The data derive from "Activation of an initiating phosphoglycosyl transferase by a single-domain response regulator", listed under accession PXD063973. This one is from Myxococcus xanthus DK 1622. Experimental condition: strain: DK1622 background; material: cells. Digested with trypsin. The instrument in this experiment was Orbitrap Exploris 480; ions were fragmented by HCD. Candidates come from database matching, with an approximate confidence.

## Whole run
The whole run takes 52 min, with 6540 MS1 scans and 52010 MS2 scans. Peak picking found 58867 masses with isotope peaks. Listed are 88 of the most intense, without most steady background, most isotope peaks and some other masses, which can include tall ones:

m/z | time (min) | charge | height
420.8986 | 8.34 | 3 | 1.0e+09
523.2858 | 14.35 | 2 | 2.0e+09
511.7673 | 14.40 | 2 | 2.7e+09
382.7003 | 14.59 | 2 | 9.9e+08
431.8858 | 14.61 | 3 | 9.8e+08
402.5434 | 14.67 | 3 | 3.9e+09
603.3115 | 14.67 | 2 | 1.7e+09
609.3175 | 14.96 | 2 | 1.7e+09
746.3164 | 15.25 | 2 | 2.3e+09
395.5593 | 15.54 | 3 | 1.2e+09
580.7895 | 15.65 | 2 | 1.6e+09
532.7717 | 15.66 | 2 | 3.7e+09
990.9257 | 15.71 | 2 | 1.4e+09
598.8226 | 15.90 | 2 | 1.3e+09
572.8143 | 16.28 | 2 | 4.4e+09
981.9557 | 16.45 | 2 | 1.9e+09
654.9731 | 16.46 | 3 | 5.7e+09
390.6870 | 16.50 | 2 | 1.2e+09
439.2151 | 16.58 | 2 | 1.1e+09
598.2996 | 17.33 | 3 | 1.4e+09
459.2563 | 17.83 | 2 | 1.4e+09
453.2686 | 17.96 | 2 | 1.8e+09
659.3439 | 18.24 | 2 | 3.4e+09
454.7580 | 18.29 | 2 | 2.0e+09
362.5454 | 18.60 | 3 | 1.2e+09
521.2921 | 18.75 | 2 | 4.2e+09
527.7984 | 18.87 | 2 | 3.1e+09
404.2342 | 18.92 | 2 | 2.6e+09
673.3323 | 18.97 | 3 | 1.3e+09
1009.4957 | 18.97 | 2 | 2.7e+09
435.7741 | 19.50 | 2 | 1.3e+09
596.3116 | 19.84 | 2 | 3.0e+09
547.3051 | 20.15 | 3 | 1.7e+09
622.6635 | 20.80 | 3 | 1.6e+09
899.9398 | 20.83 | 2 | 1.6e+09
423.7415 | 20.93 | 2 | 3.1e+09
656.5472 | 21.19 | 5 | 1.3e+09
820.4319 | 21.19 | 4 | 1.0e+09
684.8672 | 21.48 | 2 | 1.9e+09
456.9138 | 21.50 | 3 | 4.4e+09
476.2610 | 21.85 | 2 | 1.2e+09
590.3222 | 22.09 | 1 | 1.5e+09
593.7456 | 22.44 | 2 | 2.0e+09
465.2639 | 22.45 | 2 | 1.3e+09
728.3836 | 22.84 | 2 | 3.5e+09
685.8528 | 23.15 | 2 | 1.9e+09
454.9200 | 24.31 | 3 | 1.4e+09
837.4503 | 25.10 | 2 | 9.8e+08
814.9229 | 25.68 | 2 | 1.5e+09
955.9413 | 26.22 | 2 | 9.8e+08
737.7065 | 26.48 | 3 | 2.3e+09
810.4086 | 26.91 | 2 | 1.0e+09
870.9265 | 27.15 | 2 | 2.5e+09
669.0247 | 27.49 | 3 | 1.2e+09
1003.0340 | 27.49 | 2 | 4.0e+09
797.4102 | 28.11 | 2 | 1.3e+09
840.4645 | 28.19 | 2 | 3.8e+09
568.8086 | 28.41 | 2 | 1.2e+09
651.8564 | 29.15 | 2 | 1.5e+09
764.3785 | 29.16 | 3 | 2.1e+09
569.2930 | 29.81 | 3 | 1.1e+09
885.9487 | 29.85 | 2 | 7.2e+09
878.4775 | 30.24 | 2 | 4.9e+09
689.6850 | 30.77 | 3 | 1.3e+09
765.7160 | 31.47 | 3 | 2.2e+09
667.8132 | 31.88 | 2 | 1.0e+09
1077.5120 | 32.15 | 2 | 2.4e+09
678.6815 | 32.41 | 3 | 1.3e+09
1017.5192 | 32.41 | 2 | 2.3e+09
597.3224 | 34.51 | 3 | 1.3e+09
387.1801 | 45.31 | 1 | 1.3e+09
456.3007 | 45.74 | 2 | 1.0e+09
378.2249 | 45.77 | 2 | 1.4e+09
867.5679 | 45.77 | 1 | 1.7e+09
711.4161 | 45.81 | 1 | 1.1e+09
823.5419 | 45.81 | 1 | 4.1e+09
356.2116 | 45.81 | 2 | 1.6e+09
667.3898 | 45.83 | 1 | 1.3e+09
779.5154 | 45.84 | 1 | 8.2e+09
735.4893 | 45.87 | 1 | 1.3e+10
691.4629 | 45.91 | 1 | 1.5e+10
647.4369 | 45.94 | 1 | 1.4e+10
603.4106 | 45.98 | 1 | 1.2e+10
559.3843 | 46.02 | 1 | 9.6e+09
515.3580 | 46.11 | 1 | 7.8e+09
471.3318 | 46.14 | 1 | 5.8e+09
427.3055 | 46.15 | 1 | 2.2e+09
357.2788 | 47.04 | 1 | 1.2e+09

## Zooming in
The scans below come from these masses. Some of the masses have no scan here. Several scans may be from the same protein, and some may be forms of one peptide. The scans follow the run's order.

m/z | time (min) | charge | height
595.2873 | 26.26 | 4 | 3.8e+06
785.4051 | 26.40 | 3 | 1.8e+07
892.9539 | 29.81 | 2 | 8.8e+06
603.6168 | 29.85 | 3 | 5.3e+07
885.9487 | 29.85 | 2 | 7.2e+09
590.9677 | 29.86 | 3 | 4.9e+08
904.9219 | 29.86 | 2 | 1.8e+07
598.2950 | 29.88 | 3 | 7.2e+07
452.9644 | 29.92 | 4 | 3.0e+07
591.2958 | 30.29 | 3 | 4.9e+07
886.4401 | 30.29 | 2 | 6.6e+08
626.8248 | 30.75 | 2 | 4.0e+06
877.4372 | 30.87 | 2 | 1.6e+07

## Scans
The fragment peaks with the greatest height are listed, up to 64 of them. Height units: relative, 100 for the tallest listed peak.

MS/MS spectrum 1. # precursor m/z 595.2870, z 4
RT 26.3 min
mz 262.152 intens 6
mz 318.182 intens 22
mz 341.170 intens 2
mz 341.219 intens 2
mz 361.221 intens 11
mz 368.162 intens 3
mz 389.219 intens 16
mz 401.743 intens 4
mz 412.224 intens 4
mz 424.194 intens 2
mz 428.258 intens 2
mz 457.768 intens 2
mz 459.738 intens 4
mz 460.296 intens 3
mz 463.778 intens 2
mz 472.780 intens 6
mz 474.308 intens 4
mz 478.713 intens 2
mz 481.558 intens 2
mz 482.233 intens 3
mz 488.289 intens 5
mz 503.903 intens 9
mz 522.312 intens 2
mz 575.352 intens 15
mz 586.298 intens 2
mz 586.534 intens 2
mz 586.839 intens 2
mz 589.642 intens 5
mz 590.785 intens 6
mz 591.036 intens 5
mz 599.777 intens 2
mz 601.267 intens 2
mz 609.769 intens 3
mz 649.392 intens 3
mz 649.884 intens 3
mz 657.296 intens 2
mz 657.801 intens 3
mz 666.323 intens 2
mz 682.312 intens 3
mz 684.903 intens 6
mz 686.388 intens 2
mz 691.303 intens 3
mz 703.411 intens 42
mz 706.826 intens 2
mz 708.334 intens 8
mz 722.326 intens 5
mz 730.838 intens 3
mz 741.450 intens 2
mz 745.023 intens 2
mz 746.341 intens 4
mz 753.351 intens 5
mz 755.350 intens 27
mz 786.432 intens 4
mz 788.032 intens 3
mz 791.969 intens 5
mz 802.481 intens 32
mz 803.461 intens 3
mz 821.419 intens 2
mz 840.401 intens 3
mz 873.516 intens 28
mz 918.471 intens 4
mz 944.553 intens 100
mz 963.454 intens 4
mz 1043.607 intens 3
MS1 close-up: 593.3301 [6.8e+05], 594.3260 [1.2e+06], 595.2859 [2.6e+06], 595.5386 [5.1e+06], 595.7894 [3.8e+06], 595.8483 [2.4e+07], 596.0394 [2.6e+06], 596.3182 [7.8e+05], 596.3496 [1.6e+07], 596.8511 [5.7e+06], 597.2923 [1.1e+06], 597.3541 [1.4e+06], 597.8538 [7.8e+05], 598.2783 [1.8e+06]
Plausible peptides:
1. QQGQKEAVPVDLEPLGNDQFK + a calcium ion in place of two protons (+37.947 Da) (site open) | possible, 40%
Protein: Biotin/lipoic acid binding domain protein (MXAN_1110, Q1DDA3), if the peptide is right
Peak annotations:
708.33: y6
821.42: y7
918.47: y8
459.74: y8++
657.30: y11++
706.83: y12++
755.35: y13++
840.40: y15++
609.77: b11++
666.32: b12++
730.84: b13++
691.30: y6-NH3
746.34: y13-H2O++
424.19: b4-H2O
682.31: b6-NH3
341.17: b6-H2O++
753.35: b7-NH3
601.27: b11-NH3++
657.80: b12-NH3++
722.33: b13-NH3++
590.79: precursor-H2O++++
591.04: precursor-NH3++++

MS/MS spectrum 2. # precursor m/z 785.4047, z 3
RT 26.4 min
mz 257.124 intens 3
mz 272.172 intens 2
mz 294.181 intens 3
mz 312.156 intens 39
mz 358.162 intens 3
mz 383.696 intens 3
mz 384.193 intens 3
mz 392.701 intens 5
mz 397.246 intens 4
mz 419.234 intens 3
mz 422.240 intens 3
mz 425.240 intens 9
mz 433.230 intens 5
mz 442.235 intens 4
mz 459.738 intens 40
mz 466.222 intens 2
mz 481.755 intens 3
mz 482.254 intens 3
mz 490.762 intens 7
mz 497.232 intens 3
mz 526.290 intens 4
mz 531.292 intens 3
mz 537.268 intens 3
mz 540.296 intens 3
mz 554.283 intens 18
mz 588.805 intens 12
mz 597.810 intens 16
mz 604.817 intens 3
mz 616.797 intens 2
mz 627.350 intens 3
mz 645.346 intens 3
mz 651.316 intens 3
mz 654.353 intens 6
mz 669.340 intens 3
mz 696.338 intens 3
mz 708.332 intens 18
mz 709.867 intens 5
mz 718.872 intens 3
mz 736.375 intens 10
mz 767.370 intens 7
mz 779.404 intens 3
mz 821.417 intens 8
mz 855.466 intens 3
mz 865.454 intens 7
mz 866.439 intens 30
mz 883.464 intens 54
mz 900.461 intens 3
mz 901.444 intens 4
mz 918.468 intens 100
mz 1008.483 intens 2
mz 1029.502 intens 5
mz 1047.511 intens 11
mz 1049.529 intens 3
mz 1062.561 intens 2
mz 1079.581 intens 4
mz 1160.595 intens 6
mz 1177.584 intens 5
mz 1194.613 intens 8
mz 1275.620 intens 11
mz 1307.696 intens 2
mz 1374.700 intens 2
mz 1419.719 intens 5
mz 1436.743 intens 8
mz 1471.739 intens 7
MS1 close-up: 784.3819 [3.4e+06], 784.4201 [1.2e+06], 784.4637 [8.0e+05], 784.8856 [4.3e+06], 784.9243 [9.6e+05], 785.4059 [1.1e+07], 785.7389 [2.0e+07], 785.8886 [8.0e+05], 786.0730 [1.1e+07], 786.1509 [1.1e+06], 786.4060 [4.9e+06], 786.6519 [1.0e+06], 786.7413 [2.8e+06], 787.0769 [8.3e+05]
Plausible peptides:
1. QQGQK(me)EAVPVDLEPLGNDQFK | likely, 65%
2. QQGQKE(me)AVPVDLEPLGNDQFK | unlikely, 20%
Too few site-determining ions to place the modification firmly.
Protein: Biotin/lipoic acid binding domain protein (MXAN_1110, Q1DDA3)
Peak annotations, assuming the first:
294.18: y2
422.24: y3
537.27: y4
651.32: y5
708.33: y6
821.42: y7
918.47: y8
459.74: y8++
1047.51: y9
1160.60: y10
1275.62: y11
1374.70: y12
1471.74: y13
736.38: y13++
257.12: b2
392.70: b7++
883.46: b8
442.24: b8++
490.76: b9++
1079.58: b10
540.30: b10++
1194.61: b11
597.81: b11++
1307.70: b12
654.35: b12++
1436.74: b13
718.87: b13++
900.46: y8-H2O
901.44: y8-NH3
1029.50: y9-H2O
696.34: b6-NH3
767.37: b7-NH3
383.70: b7-H2O++
865.45: b8-H2O
866.44: b8-NH3
433.23: b8-H2O++
481.76: b9-H2O++
1062.56: b10-NH3
531.29: b10-H2O++
1177.58: b11-NH3
588.81: b11-H2O++
645.35: b12-H2O++
1419.72: b13-NH3
709.87: b13-H2O++
855.47: a8
779.40: precursor-H2O+++
312.16: internal PVD
358.16: internal DLE
425.24: internal PVDL
497.23: internal PLGND
554.28: internal PVDLE
482.25: b9-H2O++ iso1

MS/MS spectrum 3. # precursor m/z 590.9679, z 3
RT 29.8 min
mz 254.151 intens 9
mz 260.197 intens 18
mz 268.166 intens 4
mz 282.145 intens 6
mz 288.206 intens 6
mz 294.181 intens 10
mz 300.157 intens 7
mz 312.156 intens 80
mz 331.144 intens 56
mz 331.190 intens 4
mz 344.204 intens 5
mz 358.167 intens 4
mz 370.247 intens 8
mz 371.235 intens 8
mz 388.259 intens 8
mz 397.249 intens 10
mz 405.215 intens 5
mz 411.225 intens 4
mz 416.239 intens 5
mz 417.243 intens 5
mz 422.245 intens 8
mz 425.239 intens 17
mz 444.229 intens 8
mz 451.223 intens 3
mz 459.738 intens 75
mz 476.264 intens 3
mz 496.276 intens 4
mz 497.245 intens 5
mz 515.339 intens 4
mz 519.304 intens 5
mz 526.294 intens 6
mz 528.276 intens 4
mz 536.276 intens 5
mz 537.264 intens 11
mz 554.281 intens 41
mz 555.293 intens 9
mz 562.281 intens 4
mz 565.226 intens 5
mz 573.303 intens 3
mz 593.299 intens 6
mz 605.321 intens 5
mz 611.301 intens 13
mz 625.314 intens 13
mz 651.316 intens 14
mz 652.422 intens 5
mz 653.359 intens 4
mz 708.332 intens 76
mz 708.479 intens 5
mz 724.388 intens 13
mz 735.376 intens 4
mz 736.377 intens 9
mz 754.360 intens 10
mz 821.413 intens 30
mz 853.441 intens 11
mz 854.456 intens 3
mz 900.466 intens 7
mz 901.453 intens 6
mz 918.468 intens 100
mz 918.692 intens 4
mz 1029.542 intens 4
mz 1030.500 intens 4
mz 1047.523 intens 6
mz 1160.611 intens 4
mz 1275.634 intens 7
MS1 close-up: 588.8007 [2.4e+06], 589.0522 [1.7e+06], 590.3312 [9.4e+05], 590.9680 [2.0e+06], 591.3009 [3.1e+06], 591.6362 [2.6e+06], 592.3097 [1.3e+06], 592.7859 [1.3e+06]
Plausible peptides:
1. EAVPVDLEPLGNDQFK | confident, 99%
Protein: Biotin/lipoic acid binding domain protein (MXAN_1110, Q1DDA3)
Peak annotations:
294.18: y2
422.25: y3
537.26: y4
651.32: y5
708.33: y6
821.41: y7
918.47: y8
459.74: y8++
1047.52: y9
1160.61: y10
1275.63: y11
736.38: y13++
300.16: b3
496.28: b5
611.30: b6
724.39: b7
853.44: b8
405.22: y3-NH3
900.47: y8-H2O
901.45: y8-NH3
451.22: y8-NH3++
1030.50: y9-NH3
282.15: b3-H2O
593.30: b6-H2O
268.17: internal AVP
312.16: internal PVD
411.23: internal VPVD
425.24: internal PVDL
554.28: internal PVDLE

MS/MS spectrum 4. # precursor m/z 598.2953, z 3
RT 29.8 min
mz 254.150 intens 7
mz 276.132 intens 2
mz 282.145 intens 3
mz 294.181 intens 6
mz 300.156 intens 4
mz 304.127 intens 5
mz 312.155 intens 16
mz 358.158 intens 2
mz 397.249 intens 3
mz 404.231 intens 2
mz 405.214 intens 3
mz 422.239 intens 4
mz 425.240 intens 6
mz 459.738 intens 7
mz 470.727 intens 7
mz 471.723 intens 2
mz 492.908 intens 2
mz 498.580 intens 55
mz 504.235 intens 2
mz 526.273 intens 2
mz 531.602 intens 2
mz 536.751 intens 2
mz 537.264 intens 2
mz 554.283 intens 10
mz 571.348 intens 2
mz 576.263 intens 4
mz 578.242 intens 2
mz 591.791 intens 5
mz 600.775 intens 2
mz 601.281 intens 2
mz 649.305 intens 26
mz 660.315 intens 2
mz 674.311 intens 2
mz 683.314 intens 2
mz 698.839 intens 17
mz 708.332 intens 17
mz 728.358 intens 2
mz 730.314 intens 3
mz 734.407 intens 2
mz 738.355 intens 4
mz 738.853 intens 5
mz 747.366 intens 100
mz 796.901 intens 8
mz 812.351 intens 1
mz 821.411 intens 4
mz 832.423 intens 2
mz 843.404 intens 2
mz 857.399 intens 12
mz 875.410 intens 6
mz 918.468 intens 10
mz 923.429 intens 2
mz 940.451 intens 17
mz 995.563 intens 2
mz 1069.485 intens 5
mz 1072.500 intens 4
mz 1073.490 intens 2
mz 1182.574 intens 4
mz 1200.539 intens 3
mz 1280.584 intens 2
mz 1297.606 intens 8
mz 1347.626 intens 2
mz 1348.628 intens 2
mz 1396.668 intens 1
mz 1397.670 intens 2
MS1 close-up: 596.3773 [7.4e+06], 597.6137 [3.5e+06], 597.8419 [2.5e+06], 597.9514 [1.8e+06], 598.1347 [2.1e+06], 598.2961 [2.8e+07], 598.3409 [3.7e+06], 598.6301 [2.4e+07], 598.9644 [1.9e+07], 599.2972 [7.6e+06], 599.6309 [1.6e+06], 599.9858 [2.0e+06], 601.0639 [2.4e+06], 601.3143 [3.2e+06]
Plausible peptides: unidentified

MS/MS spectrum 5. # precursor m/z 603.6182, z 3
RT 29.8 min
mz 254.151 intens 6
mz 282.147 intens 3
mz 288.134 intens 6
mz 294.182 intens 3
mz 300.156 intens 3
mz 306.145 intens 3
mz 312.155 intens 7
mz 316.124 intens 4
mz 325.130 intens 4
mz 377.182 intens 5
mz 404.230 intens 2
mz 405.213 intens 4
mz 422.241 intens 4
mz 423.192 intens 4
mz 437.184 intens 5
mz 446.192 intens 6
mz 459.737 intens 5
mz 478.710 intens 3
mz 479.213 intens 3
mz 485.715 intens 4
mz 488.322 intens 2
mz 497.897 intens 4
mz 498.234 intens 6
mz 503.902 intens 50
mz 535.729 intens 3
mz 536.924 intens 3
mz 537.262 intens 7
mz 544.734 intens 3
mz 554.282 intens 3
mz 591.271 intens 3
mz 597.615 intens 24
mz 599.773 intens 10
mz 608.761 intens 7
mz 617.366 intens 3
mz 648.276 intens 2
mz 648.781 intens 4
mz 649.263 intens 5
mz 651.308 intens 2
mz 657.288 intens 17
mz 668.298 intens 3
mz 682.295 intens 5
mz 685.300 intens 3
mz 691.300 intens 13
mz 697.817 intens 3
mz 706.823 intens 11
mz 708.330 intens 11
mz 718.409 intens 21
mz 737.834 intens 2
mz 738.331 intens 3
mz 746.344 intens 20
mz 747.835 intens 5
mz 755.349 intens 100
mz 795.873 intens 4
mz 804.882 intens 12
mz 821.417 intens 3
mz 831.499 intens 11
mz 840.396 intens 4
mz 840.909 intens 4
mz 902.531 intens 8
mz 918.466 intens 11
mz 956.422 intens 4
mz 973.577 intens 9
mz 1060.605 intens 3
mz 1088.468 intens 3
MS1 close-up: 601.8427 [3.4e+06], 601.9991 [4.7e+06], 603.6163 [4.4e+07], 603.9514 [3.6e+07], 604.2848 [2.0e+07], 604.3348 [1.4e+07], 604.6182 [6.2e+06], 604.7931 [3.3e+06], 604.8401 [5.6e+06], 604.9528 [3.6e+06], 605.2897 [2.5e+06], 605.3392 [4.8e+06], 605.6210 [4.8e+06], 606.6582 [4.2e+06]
Relative to scan 3, this peptide measures about 37.95 Da heavier. Recurring here: that scan's y2, y3, y4, y5, y6, y7, y8 and y8++. Moved by the same mass, divided by the ion's charge: scan 3's y13++ to 755.35.
Plausible peptides:
1. EAVPVDLEPLGNDQFK and a calcium ion in place of two protons (+37.947 Da), position not fixed by the fragments | probable, 90%
Protein: Biotin/lipoic acid binding domain protein (MXAN_1110, Q1DDA3)
Peak annotations:
294.18: y2
422.24: y3
537.26: y4
651.31: y5
708.33: y6
821.42: y7
918.47: y8
459.74: y8++
657.29: y11++
706.82: y12++
755.35: y13++
503.90: y13+++
804.88: y14++
536.92: y14+++
840.40: y15++
300.16: b3
404.23: y3-H2O
405.21: y3-NH3
691.30: y6-NH3
648.28: y11-H2O++
648.78: y11-NH3++
697.82: y12-H2O++
746.34: y13-H2O++
795.87: y14-H2O++
282.15: b3-H2O
597.62: precursor-H2O+++

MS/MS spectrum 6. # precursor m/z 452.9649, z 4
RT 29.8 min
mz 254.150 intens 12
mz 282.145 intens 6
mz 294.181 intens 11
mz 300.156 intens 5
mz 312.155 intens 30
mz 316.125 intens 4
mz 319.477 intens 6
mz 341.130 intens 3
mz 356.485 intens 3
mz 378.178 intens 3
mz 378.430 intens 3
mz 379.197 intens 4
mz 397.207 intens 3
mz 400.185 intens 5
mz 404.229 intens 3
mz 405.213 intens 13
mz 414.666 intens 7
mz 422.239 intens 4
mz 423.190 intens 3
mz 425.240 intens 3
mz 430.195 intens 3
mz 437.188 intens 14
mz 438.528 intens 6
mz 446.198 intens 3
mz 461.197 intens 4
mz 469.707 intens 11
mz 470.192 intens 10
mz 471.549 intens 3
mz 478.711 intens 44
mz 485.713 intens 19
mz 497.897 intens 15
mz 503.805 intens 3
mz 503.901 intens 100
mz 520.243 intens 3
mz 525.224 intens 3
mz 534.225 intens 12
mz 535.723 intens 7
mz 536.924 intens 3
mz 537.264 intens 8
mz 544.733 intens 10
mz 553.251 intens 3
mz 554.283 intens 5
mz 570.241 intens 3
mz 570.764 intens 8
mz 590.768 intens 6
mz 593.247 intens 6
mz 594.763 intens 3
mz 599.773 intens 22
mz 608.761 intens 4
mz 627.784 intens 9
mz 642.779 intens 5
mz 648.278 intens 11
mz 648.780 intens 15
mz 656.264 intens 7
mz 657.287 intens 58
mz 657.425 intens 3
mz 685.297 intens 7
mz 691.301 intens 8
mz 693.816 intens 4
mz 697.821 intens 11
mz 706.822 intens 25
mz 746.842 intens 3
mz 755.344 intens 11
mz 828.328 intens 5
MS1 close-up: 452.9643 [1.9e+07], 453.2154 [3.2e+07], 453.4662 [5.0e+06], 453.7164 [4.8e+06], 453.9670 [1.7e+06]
Plausible peptides:
1. EAVPVDLEPLGNDQFK plus a calcium ion in place of two protons (+37.947 Da), site not determined | possible, 40%
Protein: Biotin/lipoic acid binding domain protein (MXAN_1110, Q1DDA3), if the peptide is right
Peak annotations:
294.18: y2
422.24: y3
537.26: y4
599.77: y10++
657.29: y11++
706.82: y12++
755.34: y13++
378.18: y13++++
300.16: b3
397.21: b4
404.23: y3-H2O
405.21: y3-NH3
520.24: y4-NH3
691.30: y6-NH3
534.23: y9-H2O++
590.77: y10-H2O++
648.28: y11-H2O++
648.78: y11-NH3++
697.82: y12-H2O++
746.84: y13-NH3++
282.15: b3-H2O
379.20: b4-H2O
312.16: internal PVD
400.19: internal LGND
425.24: internal PVDL
378.43: y13++++ iso1

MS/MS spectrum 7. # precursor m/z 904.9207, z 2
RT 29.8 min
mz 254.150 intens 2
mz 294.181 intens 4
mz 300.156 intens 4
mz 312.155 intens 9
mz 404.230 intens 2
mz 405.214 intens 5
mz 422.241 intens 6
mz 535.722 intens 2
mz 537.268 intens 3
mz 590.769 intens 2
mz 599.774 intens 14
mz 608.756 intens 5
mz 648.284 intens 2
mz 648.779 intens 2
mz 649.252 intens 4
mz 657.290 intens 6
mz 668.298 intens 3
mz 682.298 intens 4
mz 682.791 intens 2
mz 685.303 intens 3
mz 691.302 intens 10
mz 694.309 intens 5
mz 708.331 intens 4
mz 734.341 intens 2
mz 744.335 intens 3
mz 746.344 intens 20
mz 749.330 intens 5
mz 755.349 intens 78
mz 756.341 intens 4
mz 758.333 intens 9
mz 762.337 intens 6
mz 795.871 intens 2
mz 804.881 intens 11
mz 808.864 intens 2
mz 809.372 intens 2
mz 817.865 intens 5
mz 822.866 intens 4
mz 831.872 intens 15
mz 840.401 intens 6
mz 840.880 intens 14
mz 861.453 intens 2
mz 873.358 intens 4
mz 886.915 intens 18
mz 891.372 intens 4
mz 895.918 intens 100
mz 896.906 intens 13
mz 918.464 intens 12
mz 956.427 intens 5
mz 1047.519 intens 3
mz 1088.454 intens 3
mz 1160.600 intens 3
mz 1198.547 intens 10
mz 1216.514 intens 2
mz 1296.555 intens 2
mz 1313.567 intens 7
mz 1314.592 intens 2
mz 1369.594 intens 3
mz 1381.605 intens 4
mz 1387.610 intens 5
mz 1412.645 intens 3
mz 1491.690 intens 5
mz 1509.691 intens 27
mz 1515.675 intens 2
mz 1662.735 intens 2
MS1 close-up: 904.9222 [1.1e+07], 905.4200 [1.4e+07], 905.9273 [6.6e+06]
The same neutral mass as scan 5, at another charge and at about the same time. The peaks in common include scan 5's y3, y4, y6, y8, y11++, y13++, y14++ and y15++.
Plausible peptides:
1. EAVPVDLEPLGNDQFK plus a calcium ion in place of two protons (+37.947 Da), site not determined | probable, 90%
Protein: Biotin/lipoic acid binding domain protein (MXAN_1110, Q1DDA3)
Peak annotations:
294.18: y2
422.24: y3
537.27: y4
708.33: y6
918.46: y8
1047.52: y9
1160.60: y10
1313.57: y11
657.29: y11++
1412.65: y12
1509.69: y13
755.35: y13++
804.88: y14++
840.40: y15++
300.16: b3
649.25: b6
762.34: b7
891.37: b8
1387.61: b13
1515.68: b14
1662.74: b15
404.23: y3-H2O
405.21: y3-NH3
691.30: y6-NH3
1296.56: y11-NH3
648.28: y11-H2O++
648.78: y11-NH3++
1491.69: y13-H2O
746.34: y13-H2O++
795.87: y14-H2O++
873.36: b8-H2O
1369.59: b13-H2O
734.34: a7
895.92: precursor-H2O++

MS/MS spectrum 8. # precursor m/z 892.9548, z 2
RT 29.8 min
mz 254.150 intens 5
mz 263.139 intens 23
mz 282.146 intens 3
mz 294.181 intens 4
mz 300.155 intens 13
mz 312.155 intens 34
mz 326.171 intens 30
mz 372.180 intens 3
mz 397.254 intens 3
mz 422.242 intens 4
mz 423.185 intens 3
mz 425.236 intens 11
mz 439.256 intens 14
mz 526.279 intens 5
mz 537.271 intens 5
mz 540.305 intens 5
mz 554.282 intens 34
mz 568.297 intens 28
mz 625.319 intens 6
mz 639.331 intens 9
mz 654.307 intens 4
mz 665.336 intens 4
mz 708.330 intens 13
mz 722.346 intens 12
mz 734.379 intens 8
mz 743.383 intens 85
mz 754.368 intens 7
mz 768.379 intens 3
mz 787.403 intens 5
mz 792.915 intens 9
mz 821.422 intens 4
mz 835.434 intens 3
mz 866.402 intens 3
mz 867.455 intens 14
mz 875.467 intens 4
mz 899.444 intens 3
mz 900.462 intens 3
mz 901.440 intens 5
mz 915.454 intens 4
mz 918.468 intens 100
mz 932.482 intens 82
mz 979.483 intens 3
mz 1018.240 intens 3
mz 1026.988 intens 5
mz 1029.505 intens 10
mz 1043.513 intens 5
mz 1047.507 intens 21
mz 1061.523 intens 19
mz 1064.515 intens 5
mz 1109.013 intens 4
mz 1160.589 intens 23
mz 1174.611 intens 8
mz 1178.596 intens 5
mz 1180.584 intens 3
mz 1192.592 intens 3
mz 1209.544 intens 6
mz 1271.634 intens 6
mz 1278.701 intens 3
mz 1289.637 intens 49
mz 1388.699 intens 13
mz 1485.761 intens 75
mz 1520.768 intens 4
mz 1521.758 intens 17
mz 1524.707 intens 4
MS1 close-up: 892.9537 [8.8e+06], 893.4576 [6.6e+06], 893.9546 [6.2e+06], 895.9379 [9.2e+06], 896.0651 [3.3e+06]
Plausible peptides: unassigned

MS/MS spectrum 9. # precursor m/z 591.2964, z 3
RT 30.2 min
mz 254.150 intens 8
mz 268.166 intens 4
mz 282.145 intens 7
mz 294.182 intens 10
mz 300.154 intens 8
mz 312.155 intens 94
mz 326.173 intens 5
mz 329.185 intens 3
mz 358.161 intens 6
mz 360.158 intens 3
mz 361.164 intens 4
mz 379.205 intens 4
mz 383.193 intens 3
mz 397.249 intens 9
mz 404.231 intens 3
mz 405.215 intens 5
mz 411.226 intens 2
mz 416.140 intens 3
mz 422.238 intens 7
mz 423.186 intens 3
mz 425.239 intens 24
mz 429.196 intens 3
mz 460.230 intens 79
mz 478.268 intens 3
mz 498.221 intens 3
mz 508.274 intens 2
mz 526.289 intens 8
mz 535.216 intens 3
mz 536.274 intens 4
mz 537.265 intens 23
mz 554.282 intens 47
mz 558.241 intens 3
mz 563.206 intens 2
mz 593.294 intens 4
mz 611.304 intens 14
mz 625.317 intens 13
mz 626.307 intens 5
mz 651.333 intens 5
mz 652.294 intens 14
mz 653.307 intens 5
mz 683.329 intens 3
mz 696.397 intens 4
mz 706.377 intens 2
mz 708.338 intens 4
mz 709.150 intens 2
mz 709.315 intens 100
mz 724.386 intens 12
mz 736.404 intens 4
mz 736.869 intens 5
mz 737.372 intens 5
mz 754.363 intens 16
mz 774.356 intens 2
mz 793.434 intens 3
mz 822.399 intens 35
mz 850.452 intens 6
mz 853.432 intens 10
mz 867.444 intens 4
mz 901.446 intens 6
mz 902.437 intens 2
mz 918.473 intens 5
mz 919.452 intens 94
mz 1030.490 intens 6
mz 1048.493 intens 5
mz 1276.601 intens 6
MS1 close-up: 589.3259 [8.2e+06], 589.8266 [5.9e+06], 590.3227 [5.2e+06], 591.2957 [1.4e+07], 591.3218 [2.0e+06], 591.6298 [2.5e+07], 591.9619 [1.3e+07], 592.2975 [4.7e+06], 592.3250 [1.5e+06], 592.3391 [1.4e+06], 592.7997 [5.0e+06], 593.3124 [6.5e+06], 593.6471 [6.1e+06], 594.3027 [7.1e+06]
Relative to scan 3, the neutral mass is about 0.99 Da heavier. The peaks in common include scan 3's b3, b6, b7, b8, y2, y3 and y4. Shifted by that mass, divided by the ion's charge: that scan's y5 to 652.29, y6 to 709.32, y7 to 822.40, y8 to 919.45, y8++ to 460.23.
Plausible peptides:
1. EAVPVDLEPLGN(deam)DQFK | confident, 99%
Protein: Biotin/lipoic acid binding domain protein (MXAN_1110, Q1DDA3)
Peak annotations:
294.18: y2
422.24: y3
537.27: y4
652.29: y5
709.32: y6
822.40: y7
919.45: y8
460.23: y8++
1048.49: y9
1276.60: y11
736.87: y13++
300.15: b3
611.30: b6
724.39: b7
853.43: b8
404.23: y3-H2O
405.22: y3-NH3
901.45: y8-H2O
1030.49: y9-H2O
282.15: b3-H2O
478.27: b5-H2O
593.29: b6-H2O
706.38: b7-H2O
696.40: a7
268.17: internal AVP
312.16: internal PVD
358.16: internal DLE
383.19: internal PLGN(deam)
411.23: internal VPVD
416.14: internal GN(deam)DQ
425.24: internal PVDL
498.22: internal PLGN(deam)D
554.28: internal PVDLE
651.33: internal PVDLEP
737.37: y13++ iso1

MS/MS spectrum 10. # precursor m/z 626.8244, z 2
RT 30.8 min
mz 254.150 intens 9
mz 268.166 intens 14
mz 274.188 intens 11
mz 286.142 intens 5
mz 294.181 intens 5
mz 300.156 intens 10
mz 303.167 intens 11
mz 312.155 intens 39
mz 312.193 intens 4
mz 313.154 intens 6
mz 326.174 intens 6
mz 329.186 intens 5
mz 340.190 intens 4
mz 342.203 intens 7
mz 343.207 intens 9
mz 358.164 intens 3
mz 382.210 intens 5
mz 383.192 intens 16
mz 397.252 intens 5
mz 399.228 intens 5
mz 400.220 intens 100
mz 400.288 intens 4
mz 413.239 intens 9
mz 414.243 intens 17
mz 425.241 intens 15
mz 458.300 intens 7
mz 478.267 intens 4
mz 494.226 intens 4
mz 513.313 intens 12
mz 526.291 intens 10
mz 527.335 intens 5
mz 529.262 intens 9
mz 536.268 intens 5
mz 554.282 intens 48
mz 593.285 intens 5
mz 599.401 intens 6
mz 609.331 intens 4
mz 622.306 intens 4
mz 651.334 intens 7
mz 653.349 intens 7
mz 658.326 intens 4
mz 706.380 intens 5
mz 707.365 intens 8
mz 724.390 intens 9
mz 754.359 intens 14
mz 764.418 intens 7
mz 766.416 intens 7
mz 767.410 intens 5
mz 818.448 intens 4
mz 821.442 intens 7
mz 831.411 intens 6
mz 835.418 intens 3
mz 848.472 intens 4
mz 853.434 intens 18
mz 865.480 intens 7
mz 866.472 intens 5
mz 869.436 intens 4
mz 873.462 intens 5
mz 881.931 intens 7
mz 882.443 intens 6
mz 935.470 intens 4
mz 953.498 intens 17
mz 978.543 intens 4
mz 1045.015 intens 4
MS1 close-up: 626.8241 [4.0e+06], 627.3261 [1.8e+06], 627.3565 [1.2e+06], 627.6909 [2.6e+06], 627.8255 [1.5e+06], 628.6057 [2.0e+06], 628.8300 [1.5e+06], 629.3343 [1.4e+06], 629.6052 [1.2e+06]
Relative to scan 3, this peptide measures about 518.25 Da lighter. Shared peaks include that scan's b3, b7 and b8. Moved by the same mass: scan 3's y7 to 303.17 (y3 here), y8 to 400.22 (y4 here), y9 to 529.26 (y5 here).
Plausible peptides:
1. EAVPVDLEPLGN | probable, 85%
Protein: Biotin/lipoic acid binding domain protein (MXAN_1110, Q1DDA3)
Peak annotations:
303.17: y3
400.22: y4
529.26: y5
953.50: y9
300.16: b3
724.39: b7
853.43: b8
286.14: y3-NH3
382.21: y4-H2O
383.19: y4-NH3
478.27: b5-H2O
706.38: b7-H2O
835.42: b8-H2O
268.17: internal AVP
312.16: internal PVD
340.19: internal LEP
358.16: internal DLE
425.24: internal PVDL
554.28: internal PVDLE
651.33: internal PVDLEP

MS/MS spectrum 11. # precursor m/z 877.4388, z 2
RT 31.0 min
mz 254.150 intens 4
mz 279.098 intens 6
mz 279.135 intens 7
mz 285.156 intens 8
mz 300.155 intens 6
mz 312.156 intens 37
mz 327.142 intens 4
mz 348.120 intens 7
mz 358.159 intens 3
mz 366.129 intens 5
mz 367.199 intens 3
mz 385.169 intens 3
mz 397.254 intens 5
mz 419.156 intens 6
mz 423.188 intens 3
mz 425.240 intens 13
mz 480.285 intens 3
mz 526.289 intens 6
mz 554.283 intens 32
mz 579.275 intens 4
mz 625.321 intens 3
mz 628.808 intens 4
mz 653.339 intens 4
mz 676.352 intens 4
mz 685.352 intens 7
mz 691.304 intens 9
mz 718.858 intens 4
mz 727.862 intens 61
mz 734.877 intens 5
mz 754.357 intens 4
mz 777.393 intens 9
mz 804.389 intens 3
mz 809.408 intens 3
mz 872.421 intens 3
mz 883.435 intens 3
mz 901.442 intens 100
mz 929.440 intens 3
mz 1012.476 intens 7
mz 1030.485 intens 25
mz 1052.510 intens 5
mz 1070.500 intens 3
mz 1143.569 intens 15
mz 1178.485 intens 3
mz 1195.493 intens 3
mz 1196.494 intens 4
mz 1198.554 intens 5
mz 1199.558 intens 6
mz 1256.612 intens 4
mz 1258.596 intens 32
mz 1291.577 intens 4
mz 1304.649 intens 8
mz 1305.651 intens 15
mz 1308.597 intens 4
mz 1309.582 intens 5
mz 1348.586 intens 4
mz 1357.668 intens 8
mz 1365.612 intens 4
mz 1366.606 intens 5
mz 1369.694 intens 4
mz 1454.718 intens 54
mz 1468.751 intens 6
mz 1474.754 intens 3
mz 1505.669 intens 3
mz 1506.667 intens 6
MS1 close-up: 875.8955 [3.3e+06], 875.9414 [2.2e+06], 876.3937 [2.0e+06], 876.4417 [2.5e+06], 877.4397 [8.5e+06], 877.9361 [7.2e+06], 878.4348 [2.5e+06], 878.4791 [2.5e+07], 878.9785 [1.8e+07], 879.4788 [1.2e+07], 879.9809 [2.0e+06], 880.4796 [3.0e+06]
Plausible peptides:
1. EAVPVDLEPLGN(-nh3)DQFK | possible, 45%
2. EAVPVDLEPLGNDQ(-nh3)FK | unlikely, 25%
Too few site-determining ions to place the modification firmly.
Protein: Biotin/lipoic acid binding domain protein (MXAN_1110, Q1DDA3), if the peptide is right
Peak annotations, assuming the first:
691.30: y6
804.39: y7
901.44: y8
1030.49: y9
1143.57: y10
1258.60: y11
1357.67: y12
1454.72: y13
727.86: y13++
777.39: y14++
300.16: b3
883.44: y8-H2O
1012.48: y9-H2O
718.86: y13-H2O++
312.16: internal PVD
358.16: internal DLE
425.24: internal PVDL
554.28: internal PVDLE

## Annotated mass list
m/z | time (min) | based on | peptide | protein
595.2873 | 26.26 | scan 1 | QQGQKEAVPVDLEPLGNDQFK and a calcium ion in place of two protons (+37.947 Da), position not fixed by the fragments (only a guess) | Biotin/lipoic acid binding domain protein (Q1DDA3), if the peptide is right
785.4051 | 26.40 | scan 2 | QQGQK(me)EAVPVDLEPLGNDQFK (site uncertain) | Biotin/lipoic acid binding domain protein (Q1DDA3)
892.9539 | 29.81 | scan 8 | unassigned | -
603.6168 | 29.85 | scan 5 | EAVPVDLEPLGNDQFK plus a calcium ion in place of two protons (+37.947 Da), site not determined | Biotin/lipoic acid binding domain protein (Q1DDA3)
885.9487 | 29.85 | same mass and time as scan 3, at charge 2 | EAVPVDLEPLGNDQFK | Biotin/lipoic acid binding domain protein (Q1DDA3)
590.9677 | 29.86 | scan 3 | EAVPVDLEPLGNDQFK | Biotin/lipoic acid binding domain protein (Q1DDA3)
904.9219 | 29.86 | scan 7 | EAVPVDLEPLGNDQFK with a calcium ion in place of two protons (+37.947 Da); the site is not settled | Biotin/lipoic acid binding domain protein (Q1DDA3)
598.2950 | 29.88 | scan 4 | unassigned | -
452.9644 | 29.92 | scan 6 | EAVPVDLEPLGNDQFK + a calcium ion in place of two protons (+37.947 Da) (site open) (only a guess) | Biotin/lipoic acid binding domain protein (Q1DDA3), if the peptide is right
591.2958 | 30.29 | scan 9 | EAVPVDLEPLGN(deam)DQFK | Biotin/lipoic acid binding domain protein (Q1DDA3)
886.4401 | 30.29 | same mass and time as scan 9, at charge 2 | EAVPVDLEPLGN(deam)DQFK | Biotin/lipoic acid binding domain protein (Q1DDA3)
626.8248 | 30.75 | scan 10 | EAVPVDLEPLGN | Biotin/lipoic acid binding domain protein (Q1DDA3)
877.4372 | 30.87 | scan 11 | EAVPVDLEPLGN(-nh3)DQFK (only a guess) | Biotin/lipoic acid binding domain protein (Q1DDA3), if the peptide is right

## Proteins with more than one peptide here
- Scans 2, 3, 5, 7, 9 and 10: 3 peptides of Biotin/lipoic acid binding domain protein (MXAN_1110, Q1DDA3). These scans cover residues 7-27 of its 169 residues. Scans 1, 6 and 11 may belong here too.